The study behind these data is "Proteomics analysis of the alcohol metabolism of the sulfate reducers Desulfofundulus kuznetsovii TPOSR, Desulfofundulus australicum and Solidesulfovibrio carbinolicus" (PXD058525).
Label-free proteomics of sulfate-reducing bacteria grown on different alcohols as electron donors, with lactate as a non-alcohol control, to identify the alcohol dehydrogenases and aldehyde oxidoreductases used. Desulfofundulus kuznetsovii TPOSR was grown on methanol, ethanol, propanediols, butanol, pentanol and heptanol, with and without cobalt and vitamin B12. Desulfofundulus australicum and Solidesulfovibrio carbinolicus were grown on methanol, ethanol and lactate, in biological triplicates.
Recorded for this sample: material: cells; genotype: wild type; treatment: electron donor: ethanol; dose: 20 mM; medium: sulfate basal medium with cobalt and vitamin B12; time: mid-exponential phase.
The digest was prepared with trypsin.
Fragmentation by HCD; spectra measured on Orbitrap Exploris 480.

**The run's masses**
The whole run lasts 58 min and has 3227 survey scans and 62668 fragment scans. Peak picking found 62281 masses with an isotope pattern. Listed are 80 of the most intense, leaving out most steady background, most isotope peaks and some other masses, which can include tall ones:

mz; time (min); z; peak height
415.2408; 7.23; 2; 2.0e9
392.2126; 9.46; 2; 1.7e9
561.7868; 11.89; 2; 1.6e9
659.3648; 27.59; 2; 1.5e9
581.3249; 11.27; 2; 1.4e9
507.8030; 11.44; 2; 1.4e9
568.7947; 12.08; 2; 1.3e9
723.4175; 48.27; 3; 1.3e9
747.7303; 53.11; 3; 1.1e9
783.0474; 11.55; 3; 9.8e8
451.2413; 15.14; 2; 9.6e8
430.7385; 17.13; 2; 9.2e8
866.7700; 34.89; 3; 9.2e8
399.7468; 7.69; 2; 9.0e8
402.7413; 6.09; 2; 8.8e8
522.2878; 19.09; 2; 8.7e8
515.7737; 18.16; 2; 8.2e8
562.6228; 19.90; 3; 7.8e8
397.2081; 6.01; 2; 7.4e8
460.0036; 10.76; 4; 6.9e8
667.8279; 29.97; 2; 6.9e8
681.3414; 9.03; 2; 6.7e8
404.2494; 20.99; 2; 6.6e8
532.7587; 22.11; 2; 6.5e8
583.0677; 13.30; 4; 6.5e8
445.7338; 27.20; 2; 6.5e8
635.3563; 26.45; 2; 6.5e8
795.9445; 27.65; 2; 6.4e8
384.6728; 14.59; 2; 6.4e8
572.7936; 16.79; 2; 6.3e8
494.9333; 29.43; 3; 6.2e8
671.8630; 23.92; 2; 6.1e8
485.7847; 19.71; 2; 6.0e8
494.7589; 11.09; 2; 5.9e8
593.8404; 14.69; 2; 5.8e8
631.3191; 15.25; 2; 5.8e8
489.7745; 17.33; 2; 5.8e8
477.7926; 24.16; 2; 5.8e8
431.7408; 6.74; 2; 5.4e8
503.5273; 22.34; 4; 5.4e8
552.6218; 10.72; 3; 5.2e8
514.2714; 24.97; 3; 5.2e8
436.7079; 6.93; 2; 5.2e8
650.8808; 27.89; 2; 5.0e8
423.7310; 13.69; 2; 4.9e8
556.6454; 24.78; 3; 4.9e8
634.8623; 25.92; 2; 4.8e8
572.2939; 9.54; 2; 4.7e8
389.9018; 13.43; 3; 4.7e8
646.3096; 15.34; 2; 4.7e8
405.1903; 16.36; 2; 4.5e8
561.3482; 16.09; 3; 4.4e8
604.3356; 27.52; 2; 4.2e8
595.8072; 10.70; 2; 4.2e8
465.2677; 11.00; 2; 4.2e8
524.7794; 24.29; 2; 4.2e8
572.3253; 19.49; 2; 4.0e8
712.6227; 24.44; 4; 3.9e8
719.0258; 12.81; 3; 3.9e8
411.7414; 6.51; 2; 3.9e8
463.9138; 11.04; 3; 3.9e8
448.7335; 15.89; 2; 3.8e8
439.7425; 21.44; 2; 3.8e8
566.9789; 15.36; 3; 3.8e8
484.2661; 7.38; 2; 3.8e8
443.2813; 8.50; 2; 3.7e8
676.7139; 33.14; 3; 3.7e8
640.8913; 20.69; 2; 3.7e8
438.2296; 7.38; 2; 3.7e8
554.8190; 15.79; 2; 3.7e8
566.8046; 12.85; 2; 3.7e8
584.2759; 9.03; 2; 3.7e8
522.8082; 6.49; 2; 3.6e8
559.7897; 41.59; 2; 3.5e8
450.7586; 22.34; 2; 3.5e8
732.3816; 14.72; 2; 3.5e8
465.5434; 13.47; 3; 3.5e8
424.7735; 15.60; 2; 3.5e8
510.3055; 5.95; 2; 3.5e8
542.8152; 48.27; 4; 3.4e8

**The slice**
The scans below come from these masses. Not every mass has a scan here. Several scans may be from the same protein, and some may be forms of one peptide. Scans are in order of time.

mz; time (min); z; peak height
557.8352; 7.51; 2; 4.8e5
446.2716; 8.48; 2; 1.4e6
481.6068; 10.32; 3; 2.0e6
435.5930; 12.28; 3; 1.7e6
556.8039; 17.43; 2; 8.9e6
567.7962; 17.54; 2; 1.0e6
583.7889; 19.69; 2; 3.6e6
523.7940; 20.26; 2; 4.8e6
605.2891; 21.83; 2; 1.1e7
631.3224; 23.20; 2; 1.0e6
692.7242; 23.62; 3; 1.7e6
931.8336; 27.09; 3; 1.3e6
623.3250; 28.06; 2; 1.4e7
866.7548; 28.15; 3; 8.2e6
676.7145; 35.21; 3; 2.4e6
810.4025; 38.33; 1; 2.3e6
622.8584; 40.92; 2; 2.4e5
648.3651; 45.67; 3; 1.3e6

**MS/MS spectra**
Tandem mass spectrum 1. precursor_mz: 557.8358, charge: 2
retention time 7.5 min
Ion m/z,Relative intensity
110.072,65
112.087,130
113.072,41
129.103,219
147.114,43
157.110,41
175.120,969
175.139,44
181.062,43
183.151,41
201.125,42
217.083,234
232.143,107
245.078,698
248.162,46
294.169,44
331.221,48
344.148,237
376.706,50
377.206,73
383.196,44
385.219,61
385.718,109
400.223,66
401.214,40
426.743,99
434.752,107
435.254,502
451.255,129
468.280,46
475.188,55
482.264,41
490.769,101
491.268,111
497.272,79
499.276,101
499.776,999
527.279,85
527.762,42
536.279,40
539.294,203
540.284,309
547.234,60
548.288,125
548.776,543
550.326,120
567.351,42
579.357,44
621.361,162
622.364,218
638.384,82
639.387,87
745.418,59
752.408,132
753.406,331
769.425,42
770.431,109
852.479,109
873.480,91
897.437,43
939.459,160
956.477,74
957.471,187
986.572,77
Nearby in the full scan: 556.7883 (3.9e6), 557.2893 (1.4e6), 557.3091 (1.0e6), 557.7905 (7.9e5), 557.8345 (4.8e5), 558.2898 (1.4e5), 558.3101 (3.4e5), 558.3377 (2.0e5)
Candidate sequences:
1) KIQANAGIATK (0.75)
2) another sequence or form (0.25)
Fragment ions: y1 147.11, y2 248.16, y8 745.42, y9 873.48, y10 986.57, y1-H2O 129.10

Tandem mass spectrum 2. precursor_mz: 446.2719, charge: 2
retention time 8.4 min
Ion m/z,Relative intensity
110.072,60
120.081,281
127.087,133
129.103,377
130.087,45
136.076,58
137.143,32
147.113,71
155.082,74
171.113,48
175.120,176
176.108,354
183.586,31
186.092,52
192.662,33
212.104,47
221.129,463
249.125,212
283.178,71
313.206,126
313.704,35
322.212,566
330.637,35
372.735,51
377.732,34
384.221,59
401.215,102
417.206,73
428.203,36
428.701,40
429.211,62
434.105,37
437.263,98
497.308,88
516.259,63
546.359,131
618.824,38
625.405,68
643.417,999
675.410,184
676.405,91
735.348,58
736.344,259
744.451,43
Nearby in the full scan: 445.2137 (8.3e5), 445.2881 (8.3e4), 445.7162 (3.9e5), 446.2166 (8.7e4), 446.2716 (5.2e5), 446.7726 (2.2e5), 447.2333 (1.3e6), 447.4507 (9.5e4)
Candidate sequences:
1) FTPGKTLK (0.75)
2) another sequence or form (0.25)
Fragment ions: y1 147.11, y5 546.36, y6 643.42, y6^2 322.21, y7^2 372.74, b2 249.13, y1-H2O 129.10, y1-NH3 130.09, y6-H2O 625.41, y6-H2O^2 313.21, a2 221.13, prec-H2O^2 437.26, internal PG-CO 127.09, internal PG 155.08, internal PGK 283.18, internal PGKTL 497.31, imm. F 120.08

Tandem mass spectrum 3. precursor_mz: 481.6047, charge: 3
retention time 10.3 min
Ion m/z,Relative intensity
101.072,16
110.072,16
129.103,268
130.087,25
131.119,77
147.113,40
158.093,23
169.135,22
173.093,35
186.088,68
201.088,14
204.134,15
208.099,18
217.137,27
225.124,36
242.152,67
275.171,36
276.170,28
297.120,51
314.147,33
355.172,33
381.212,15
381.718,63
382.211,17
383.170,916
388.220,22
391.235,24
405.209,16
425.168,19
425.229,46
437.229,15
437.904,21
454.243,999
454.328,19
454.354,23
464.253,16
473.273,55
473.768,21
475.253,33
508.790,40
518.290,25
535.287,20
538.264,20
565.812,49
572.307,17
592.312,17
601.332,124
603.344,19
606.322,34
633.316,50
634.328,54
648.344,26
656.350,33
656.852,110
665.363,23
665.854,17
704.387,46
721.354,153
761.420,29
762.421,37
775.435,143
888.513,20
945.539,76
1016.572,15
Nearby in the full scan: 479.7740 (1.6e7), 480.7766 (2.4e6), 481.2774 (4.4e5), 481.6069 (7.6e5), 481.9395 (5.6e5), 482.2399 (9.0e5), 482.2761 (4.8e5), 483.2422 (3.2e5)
Candidate sequences:
1) IQANAGIATKAEAGK (0.99)
Fragment ions: y1 147.11, y2 204.13, y3 275.17, y5 475.25, y6 603.34, y7 704.39, y8 775.44, y8^2 388.22, y9 888.51, y10 945.54, y10^2 473.27, y11 1016.57, y11^2 508.79, y12^2 565.81, y13^2 601.33, y14^2 665.36, b2 242.15, y1-H2O 129.10, y1-NH3 130.09, y14-H2O^2 656.35, y14-NH3^2 656.85, b2-NH3 225.12, b6-NH3 538.26, internal QAN 314.15, imm. Q 101.07

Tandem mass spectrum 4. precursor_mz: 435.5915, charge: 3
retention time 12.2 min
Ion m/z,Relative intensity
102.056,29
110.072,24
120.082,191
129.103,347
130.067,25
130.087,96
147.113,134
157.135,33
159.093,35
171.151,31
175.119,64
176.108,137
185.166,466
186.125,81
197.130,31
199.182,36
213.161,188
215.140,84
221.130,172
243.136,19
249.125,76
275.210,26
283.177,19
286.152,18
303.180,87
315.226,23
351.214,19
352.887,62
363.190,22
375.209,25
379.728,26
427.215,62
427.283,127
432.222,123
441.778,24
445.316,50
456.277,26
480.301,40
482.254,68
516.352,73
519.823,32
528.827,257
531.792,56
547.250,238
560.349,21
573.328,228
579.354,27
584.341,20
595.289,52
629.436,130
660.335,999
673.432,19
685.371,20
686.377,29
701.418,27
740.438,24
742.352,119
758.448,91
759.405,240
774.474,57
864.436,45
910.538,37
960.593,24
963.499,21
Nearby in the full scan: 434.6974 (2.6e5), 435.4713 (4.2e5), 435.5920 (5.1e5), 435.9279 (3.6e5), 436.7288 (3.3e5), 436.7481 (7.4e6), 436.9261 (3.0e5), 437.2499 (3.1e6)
Candidate sequences:
1) FTPGKTLKDAVK (0.98)
Fragment ions: y1 147.11, y5 560.35, y6 673.43, y7 774.47, y9^2 480.30, y10^2 528.83, y10^3 352.89, y11^2 579.35, b2 249.13, y1-H2O 129.10, y1-NH3 130.09, y10-H2O^2 519.82, a2 221.13, imm. F 120.08

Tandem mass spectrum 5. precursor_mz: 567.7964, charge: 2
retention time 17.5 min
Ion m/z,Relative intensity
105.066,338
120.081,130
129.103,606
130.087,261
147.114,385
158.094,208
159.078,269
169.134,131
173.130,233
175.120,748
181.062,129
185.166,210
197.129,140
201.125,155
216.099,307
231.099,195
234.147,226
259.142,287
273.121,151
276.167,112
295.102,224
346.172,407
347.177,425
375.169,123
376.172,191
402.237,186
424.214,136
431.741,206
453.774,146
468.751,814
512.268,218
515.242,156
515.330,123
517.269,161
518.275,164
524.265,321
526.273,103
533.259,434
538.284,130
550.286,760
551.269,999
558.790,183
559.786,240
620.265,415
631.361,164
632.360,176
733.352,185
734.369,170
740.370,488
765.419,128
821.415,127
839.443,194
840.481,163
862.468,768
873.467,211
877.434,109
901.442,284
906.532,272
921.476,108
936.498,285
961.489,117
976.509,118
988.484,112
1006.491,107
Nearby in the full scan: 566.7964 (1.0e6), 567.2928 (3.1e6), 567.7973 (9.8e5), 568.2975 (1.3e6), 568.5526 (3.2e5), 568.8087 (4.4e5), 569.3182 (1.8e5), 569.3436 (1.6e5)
Candidate sequences:
1) TGNPIDIPASK + a sodium ion in place of a proton (+21.982 Da) (site open) (0.90)
Fragment ions: y1 147.11, y2 234.15, y4 402.24, y5 515.33, y7 765.42, y8 862.47, y8^2 431.74, y9 976.51, y10^2 517.27, b2 159.08, b3 273.12, b6 620.27, b7 733.35, b9 901.44, b10 988.48, y1-H2O 129.10, y1-NH3 130.09, prec-H2O^2 558.79

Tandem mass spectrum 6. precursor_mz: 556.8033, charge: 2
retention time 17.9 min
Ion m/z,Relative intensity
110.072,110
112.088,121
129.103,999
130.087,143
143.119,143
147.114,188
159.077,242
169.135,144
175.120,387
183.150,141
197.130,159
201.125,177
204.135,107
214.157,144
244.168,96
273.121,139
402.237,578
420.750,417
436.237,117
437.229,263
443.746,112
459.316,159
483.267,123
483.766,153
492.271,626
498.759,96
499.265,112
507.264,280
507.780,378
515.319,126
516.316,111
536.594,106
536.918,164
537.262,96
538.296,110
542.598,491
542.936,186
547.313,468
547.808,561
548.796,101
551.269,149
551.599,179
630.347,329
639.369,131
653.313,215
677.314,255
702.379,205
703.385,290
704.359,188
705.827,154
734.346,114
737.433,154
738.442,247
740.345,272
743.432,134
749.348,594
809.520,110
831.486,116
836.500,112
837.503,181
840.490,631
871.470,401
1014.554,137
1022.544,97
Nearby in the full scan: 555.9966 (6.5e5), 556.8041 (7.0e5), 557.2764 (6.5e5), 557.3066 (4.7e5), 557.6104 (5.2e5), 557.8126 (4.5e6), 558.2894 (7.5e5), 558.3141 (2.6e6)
Against scan 5, this peptide measures about 21.99 Da lighter. The peaks in common include that scan's b2, b3, y1, y4 and y5. Moved by the same mass, divided by the ion's charge: that scan's y7 to 743.43, y8 to 840.49, y8^2 to 420.75.
Candidate sequences:
1) TGNPIDIPASK (0.99)
Fragment ions: y1 147.11, y4 402.24, y5 515.32, y6 630.35, y7 743.43, y8 840.49, y8^2 420.75, b2 159.08, b3 273.12, b5 483.27, y1-H2O 129.10, y1-NH3 130.09, prec-H2O^2 547.81
Further peaks fit a co-eluting peptide: DLGRPVVVKADGLAAGK [z=3] - y2 204.14, y6 516.32, y8 702.38, b7 737.43, b8 836.50

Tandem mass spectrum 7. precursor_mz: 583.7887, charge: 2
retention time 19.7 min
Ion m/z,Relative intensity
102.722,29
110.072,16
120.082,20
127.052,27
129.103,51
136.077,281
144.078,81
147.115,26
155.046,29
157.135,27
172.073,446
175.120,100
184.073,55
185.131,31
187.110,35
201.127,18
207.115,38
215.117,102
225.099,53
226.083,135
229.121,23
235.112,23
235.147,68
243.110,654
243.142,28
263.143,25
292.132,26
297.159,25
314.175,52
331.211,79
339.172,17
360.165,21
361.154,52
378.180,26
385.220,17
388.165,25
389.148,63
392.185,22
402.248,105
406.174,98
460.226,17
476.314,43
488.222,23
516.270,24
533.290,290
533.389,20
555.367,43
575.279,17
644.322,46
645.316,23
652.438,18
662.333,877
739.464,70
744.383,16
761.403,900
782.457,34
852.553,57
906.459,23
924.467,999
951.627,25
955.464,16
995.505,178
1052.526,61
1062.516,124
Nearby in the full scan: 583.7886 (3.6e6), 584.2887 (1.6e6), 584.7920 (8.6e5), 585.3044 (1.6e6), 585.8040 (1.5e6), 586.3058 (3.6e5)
Candidate sequences:
1) NGAYVEMAGVR (0.99)
Fragment ions: y1 175.12, y3 331.21, y4 402.25, y5 533.29, y6 662.33, y7 761.40, y8 924.47, y9 995.51, y10 1052.53, b2 172.07, b3 243.11, b4 406.17, y4-NH3 385.22, y6-H2O 644.32, y7-NH3 744.38, y8-H2O 906.46, b2-NH3 155.05, b3-H2O 225.10, b3-NH3 226.08, b4-H2O 388.17, b4-NH3 389.15, b5-NH3 488.22, a2 144.08, a3 215.12, a4 378.18, prec-NH3^2 575.28, internal VE-CO 201.13, internal AY-CO 207.12, internal VE 229.12, internal AY 235.11, internal YV-CO 235.15, internal YV 263.14, internal GAY 292.13, internal YVE 392.19, imm. Y 136.08

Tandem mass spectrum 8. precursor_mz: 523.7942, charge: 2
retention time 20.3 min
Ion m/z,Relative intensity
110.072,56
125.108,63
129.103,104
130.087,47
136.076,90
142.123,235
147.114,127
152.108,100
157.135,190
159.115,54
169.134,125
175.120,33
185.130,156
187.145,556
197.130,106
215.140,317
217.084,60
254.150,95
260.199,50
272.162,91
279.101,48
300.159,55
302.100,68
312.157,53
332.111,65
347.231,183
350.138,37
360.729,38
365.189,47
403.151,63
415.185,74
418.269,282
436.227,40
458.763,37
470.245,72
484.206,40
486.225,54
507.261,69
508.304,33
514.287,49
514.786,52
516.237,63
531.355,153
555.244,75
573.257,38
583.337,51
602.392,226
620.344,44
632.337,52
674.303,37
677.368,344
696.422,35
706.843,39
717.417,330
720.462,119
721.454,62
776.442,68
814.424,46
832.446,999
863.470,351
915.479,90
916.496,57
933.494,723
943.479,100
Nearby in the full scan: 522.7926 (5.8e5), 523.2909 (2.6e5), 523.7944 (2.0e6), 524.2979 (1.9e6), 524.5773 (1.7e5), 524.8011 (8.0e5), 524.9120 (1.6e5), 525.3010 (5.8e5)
Candidate sequences:
1) LTDDAIASIK (0.99)
Fragment ions: y1 147.11, y2 260.20, y3 347.23, y4 418.27, y5 531.36, y6 602.39, y7 717.42, y8 832.45, y9 933.49, b2 215.14, b5 516.24, y1-H2O 129.10, y1-NH3 130.09, y9-H2O 915.48, b2-H2O 197.13, b3-H2O 312.16, a2 187.15, prec-H2O^2 514.79, internal AI-CO 157.14, internal AI 185.13, internal TD 217.08, internal IAS-H2O 254.15, internal IAS 272.16, internal DAI 300.16, internal DDA 302.10, internal TDD 332.11, internal TDDA 403.15, internal DDAI 415.19

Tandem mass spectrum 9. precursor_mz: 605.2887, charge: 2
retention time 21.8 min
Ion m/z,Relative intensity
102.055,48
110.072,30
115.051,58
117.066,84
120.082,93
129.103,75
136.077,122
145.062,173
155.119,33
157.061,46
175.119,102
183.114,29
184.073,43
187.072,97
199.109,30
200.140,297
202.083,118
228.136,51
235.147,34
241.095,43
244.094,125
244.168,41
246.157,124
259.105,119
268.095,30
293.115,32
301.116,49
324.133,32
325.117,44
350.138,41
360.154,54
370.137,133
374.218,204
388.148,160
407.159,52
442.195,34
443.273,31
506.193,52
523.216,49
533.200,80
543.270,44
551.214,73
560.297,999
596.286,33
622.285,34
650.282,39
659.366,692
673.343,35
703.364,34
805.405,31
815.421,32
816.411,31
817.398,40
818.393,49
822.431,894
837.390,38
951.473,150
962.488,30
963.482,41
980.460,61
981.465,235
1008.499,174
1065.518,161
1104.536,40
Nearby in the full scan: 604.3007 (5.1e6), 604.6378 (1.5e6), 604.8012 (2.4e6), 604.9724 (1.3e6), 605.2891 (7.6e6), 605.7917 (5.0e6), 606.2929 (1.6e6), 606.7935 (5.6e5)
Candidate sequences:
1) SGGGEYVWQAR (0.99)
Fragment ions: y1 175.12, y2 246.16, y3 374.22, y4 560.30, y5 659.37, y6 822.43, y7 951.47, y8 1008.50, y9 1065.52, b2 145.06, b3 202.08, b4 259.11, b5 388.15, b6 551.21, b7 650.28, y4-NH3 543.27, y6-NH3 805.41, y10-H2O 1104.54, b3-H2O 184.07, b4-H2O 241.10, b5-H2O 370.14, b6-H2O 533.20, a2 117.07, a5 360.15, a6 523.22, a7 622.29, prec-H2O^2 596.29, internal GG 115.05, internal GE 187.07, internal GGE 244.09, internal EY 293.12, internal GGGE 301.12, internal GEY 350.14, internal GGEY 407.16, imm. E 102.06, imm. Y 136.08

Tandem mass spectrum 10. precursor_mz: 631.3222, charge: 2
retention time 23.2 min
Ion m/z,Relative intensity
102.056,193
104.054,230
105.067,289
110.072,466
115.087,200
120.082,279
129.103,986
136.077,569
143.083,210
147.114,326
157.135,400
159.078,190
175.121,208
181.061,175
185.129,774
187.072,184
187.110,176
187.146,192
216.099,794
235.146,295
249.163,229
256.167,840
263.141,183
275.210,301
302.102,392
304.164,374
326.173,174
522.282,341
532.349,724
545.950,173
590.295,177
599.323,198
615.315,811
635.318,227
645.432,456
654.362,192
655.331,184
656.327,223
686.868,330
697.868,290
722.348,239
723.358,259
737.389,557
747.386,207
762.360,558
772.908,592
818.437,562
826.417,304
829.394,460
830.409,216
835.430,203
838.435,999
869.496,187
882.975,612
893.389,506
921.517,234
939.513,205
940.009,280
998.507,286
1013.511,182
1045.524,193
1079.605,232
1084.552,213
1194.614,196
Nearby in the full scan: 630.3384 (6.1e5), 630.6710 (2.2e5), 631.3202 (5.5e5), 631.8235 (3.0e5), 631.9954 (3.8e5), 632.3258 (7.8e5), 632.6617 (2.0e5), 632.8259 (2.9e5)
Candidate sequences:
1) LAALMM[Oxidation]PVDER (0.90)
2) LAALM[Oxidation]MPVDER (0.05)
The site of the modification is ambiguous.
Fragment ions under the best match: y1 175.12, y2 304.16, y5 615.32, y6 762.36, y7 893.39, b2 185.13, b3 256.17, y7-CH4SO 829.39, y9-CH4SO 1013.51, y10-CH4SO 1084.55, a2 157.14, prec-CH4SO^2 599.32, imm. E 102.06, imm. M 104.05

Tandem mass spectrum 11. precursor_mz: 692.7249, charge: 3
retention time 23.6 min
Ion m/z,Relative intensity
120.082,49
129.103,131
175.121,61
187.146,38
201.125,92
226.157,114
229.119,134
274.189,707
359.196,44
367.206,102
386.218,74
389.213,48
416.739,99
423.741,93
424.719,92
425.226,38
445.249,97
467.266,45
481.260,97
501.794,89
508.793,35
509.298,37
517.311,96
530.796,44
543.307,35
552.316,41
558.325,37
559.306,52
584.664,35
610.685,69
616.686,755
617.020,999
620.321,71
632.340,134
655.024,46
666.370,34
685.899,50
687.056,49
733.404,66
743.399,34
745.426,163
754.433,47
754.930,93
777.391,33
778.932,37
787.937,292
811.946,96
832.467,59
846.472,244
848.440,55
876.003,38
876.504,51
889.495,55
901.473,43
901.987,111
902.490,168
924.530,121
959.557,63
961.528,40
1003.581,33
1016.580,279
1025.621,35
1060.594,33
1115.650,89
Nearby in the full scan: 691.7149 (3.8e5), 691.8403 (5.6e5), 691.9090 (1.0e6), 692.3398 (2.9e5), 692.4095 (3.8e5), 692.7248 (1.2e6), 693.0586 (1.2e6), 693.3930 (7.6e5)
Candidate sequences:
1) LDPKDHAALVGLTLDKDVR (0.99)
Fragment ions: y1 175.12, y2 274.19, y3 389.21, y4 517.31, y5 632.34, y6 745.43, y7 846.47, y7^2 423.74, y8 959.56, y9 1016.58, y9^2 508.79, y10 1115.65, y10^2 558.33, y13^2 685.90, y14^2 754.43, y15^2 811.95, y16^2 876.00, y17^2 924.53, y17^3 616.69, y18^3 655.02, b2 229.12, b7 777.39, b8 848.44, b8^2 424.72, b9 961.53, b9^2 481.26, b10 1060.59, b10^2 530.80, b11^2 559.31, b13^2 666.37, b17^2 901.99, a2 201.13, prec-NH3^3 687.06, internal PK 226.16, internal PKDHAA 620.32, y9^2 13C 509.30, y17^3 13C 617.02, y16^2 13C 876.50, b17^2 13C 902.49

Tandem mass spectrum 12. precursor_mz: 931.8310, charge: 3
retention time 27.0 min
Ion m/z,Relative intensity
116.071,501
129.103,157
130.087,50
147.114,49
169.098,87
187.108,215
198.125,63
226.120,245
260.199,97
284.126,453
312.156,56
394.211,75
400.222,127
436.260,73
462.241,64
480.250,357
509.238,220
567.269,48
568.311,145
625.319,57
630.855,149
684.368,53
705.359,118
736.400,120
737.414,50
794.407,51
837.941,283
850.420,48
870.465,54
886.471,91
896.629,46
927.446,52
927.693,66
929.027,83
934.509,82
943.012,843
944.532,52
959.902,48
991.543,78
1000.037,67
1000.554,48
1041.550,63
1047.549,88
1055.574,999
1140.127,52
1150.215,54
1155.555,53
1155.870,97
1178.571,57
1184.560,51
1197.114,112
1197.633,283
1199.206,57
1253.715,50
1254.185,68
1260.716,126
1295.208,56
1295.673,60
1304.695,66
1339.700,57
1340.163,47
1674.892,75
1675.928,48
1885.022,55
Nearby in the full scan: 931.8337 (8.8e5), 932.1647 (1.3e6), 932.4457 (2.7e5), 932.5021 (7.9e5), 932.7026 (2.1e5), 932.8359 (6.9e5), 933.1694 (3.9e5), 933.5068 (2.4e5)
Candidate sequences:
1) KEAAPAPAPDKALPSTEPLPQPADLTAP (0.90)
Fragment ions: y1 116.07, y2 187.11, y7 684.37, y24^2 1197.63, b4 400.22, b6 568.31, b8 736.40, b13 1260.72, b13^2 630.86, b17 1674.89, b17^2 837.94, b18^2 886.47, b19 1885.02, b19^2 943.01, b20^2 991.54, b21^2 1055.57, b24^2 1197.11, b27^2 1339.70, y2-H2O 169.10, y8-H2O 794.41, y23-H2O^2 1140.13, b3-NH3 312.16, b5-NH3 480.25, b19-NH3^2 934.51, b26-H2O^2 1295.21, b26-NH3^2 1295.67, internal PQ-CO 198.13, internal PQ 226.12, internal APD 284.13, internal PQPA 394.21, internal PLPQ 436.26, internal PQPAD 509.24, internal PSTEPL 625.32

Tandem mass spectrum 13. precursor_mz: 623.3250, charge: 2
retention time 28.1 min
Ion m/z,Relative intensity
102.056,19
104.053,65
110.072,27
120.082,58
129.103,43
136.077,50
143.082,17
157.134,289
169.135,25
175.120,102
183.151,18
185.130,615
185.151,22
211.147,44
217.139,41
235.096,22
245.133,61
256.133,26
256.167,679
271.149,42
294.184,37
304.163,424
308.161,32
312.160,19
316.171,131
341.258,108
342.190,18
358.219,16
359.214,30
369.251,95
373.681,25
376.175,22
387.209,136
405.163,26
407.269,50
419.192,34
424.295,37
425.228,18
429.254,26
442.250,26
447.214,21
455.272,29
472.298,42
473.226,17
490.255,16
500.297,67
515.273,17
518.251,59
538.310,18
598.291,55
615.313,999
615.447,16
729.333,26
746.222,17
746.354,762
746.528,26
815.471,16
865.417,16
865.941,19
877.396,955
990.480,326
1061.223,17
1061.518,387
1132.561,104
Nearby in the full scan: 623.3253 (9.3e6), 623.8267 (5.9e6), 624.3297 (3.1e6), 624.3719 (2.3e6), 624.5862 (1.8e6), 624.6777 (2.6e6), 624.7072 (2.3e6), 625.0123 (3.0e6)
Against scan 10, this peptide measures about 15.99 Da lighter. Recurring here: scan 10's b2, b3, y1, y2 and y5. Moved by the same mass: scan 10's y6 to 746.35, y7 to 877.40.
Candidate sequences:
1) LAALMMPVDER (0.99)
Fragment ions: y1 175.12, y2 304.16, y3 419.19, y5 615.31, y5^2 308.16, y6 746.35, y6^2 373.68, y7 877.40, y8 990.48, y9 1061.52, y10 1132.56, b2 185.13, b3 256.17, b4 369.25, b5 500.30, y5-NH3 598.29, y6-NH3 729.33, a2 157.13, a4 341.26, a5 472.30, internal AA 143.08, internal LM-CO 217.14, internal LM 245.13, internal ALM 316.17, internal LMM 376.18, internal AALM 387.21, internal ALMM 447.21, internal LMMP 473.23, imm. E 102.06, imm. M 104.05

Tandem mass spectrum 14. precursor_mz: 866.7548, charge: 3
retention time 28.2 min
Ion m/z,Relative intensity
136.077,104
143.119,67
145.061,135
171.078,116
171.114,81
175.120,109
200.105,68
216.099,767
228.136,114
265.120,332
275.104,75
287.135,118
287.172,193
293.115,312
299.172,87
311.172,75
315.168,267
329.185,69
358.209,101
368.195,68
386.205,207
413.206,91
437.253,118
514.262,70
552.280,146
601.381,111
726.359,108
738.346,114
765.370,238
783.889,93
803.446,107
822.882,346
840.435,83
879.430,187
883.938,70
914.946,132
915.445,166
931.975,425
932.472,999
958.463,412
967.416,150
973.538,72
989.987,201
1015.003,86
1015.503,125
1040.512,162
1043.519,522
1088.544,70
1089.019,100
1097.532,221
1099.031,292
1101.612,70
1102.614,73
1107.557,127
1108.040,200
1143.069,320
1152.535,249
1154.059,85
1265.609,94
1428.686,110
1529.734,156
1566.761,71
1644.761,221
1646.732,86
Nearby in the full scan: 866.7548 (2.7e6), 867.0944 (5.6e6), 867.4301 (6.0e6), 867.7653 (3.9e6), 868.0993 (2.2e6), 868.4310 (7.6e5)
Candidate sequences:
1) EYINTDPSIDFSDQGISDKGLQR (0.90)
Fragment ions: y1 175.12, y5 601.38, y7 803.45, y10 1101.61, y17^2 931.98, b2 293.12, b2-H2O 275.10, a2 265.12, imm. Y 136.08, y10 13C 1102.61

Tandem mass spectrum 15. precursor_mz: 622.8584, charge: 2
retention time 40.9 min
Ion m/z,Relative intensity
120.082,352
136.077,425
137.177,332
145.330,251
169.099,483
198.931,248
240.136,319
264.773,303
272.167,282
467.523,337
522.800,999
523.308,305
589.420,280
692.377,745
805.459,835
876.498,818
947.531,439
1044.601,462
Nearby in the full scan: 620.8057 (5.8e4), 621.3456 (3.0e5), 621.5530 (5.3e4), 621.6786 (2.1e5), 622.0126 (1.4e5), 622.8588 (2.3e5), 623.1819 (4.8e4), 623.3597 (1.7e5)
Candidate sequences:
1) LSPAALLEGFAR (0.90)
Fragment ions: y6 692.38, y7 805.46, y8 876.50, y9 947.53, y10 1044.60, y10^2 522.80, internal PA 169.10, internal PAA 240.14, imm. F 120.08

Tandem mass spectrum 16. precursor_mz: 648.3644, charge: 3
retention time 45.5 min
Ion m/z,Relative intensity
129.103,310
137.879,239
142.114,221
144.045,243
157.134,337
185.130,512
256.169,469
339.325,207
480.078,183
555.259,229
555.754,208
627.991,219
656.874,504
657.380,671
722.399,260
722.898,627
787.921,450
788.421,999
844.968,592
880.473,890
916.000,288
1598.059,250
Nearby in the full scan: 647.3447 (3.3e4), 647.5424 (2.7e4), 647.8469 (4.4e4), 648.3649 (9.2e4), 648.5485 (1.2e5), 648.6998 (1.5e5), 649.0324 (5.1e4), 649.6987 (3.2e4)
Relative to scan 13, the neutral mass is about 697.44 Da heavier. The peaks in common include scan 13's b2 and b3. Shifted by that mass, divided by the ion's charge: that scan's y5^2 to 656.87 (y11^2 here), y6^2 to 722.40 (y12^2 here).
Candidate sequences:
1) LAALMMPVDERLLAMLR (0.90)
Fragment ions: y11^2 656.87, y12^2 722.40, y13^2 787.92, b2 185.13, b3 256.17, a2 157.13, y11^2 13C 657.38

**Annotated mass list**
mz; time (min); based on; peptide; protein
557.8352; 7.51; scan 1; KIQANAGIATK (uncertain); HU family DNA-binding protein (A0A4P6HI84), if the peptide is right
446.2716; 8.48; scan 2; FTPGKTLK (uncertain); HU family DNA-binding protein (A0A4P6HI84), if the peptide is right
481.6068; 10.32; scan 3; IQANAGIATKAEAGK; HU family DNA-binding protein (A0A4P6HI84)
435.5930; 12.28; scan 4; FTPGKTLKDAVK; HU family DNA-binding protein (A0A4P6HI84)
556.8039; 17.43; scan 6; TGNPIDIPASK; HU family DNA-binding protein (A0A4P6HI84)
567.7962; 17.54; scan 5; TGNPIDIPASK and a sodium ion in place of a proton (+21.982 Da), position not fixed by the fragments; HU family DNA-binding protein (A0A4P6HI84)
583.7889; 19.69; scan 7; NGAYVEMAGVR; mlaD
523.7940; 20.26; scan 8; LTDDAIASIK; mlaD
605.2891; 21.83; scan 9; SGGGEYVWQAR; Lipoprotein (A0A4P6HKD9)
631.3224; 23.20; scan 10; LAALMM[Oxidation]PVDER (site uncertain); Lipoprotein (A0A4P6HKD9)
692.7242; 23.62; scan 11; LDPKDHAALVGLTLDKDVR; mlaD
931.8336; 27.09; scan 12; KEAAPAPAPDKALPSTEPLPQPADLTAP; Lipoprotein (A0A4P6HKD9)
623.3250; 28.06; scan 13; LAALMMPVDER; Lipoprotein (A0A4P6HKD9)
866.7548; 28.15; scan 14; EYINTDPSIDFSDQGISDKGLQR; Lipoprotein (A0A4P6HKD9)
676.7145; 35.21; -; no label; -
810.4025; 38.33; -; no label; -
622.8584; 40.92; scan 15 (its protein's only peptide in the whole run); LSPAALLEGFAR; cysC (rests on one peptide)
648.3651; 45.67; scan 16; LAALMMPVDERLLAMLR; Lipoprotein (A0A4P6HKD9)

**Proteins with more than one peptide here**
- Scans 3, 4, 5 and 6: 3 peptides of HU family DNA-binding protein (C3Y92_04360, A0A4P6HI84, Solidesulfovibrio carbinolicus). These scans cover residues 10-24, 66-76 and 80-91 of its 91 residues. Scans 1 and 2 may belong here too.
- Scans 7, 8 and 11: 3 peptides of Outer membrane lipid asymmetry maintenance protein MlaD (mlaD, A0A4V0YQW6, Solidesulfovibrio carbinolicus). These scans cover residues 53-63 and 72-100 of its 149 residues.
- Scans 9, 10, 12, 13, 14 and 16: 5 peptides of Lipoprotein (C3Y92_10365, A0A4P6HKD9, Solidesulfovibrio carbinolicus). These scans cover residues 37-76, 228-238 and 263-290 of its 290 residues.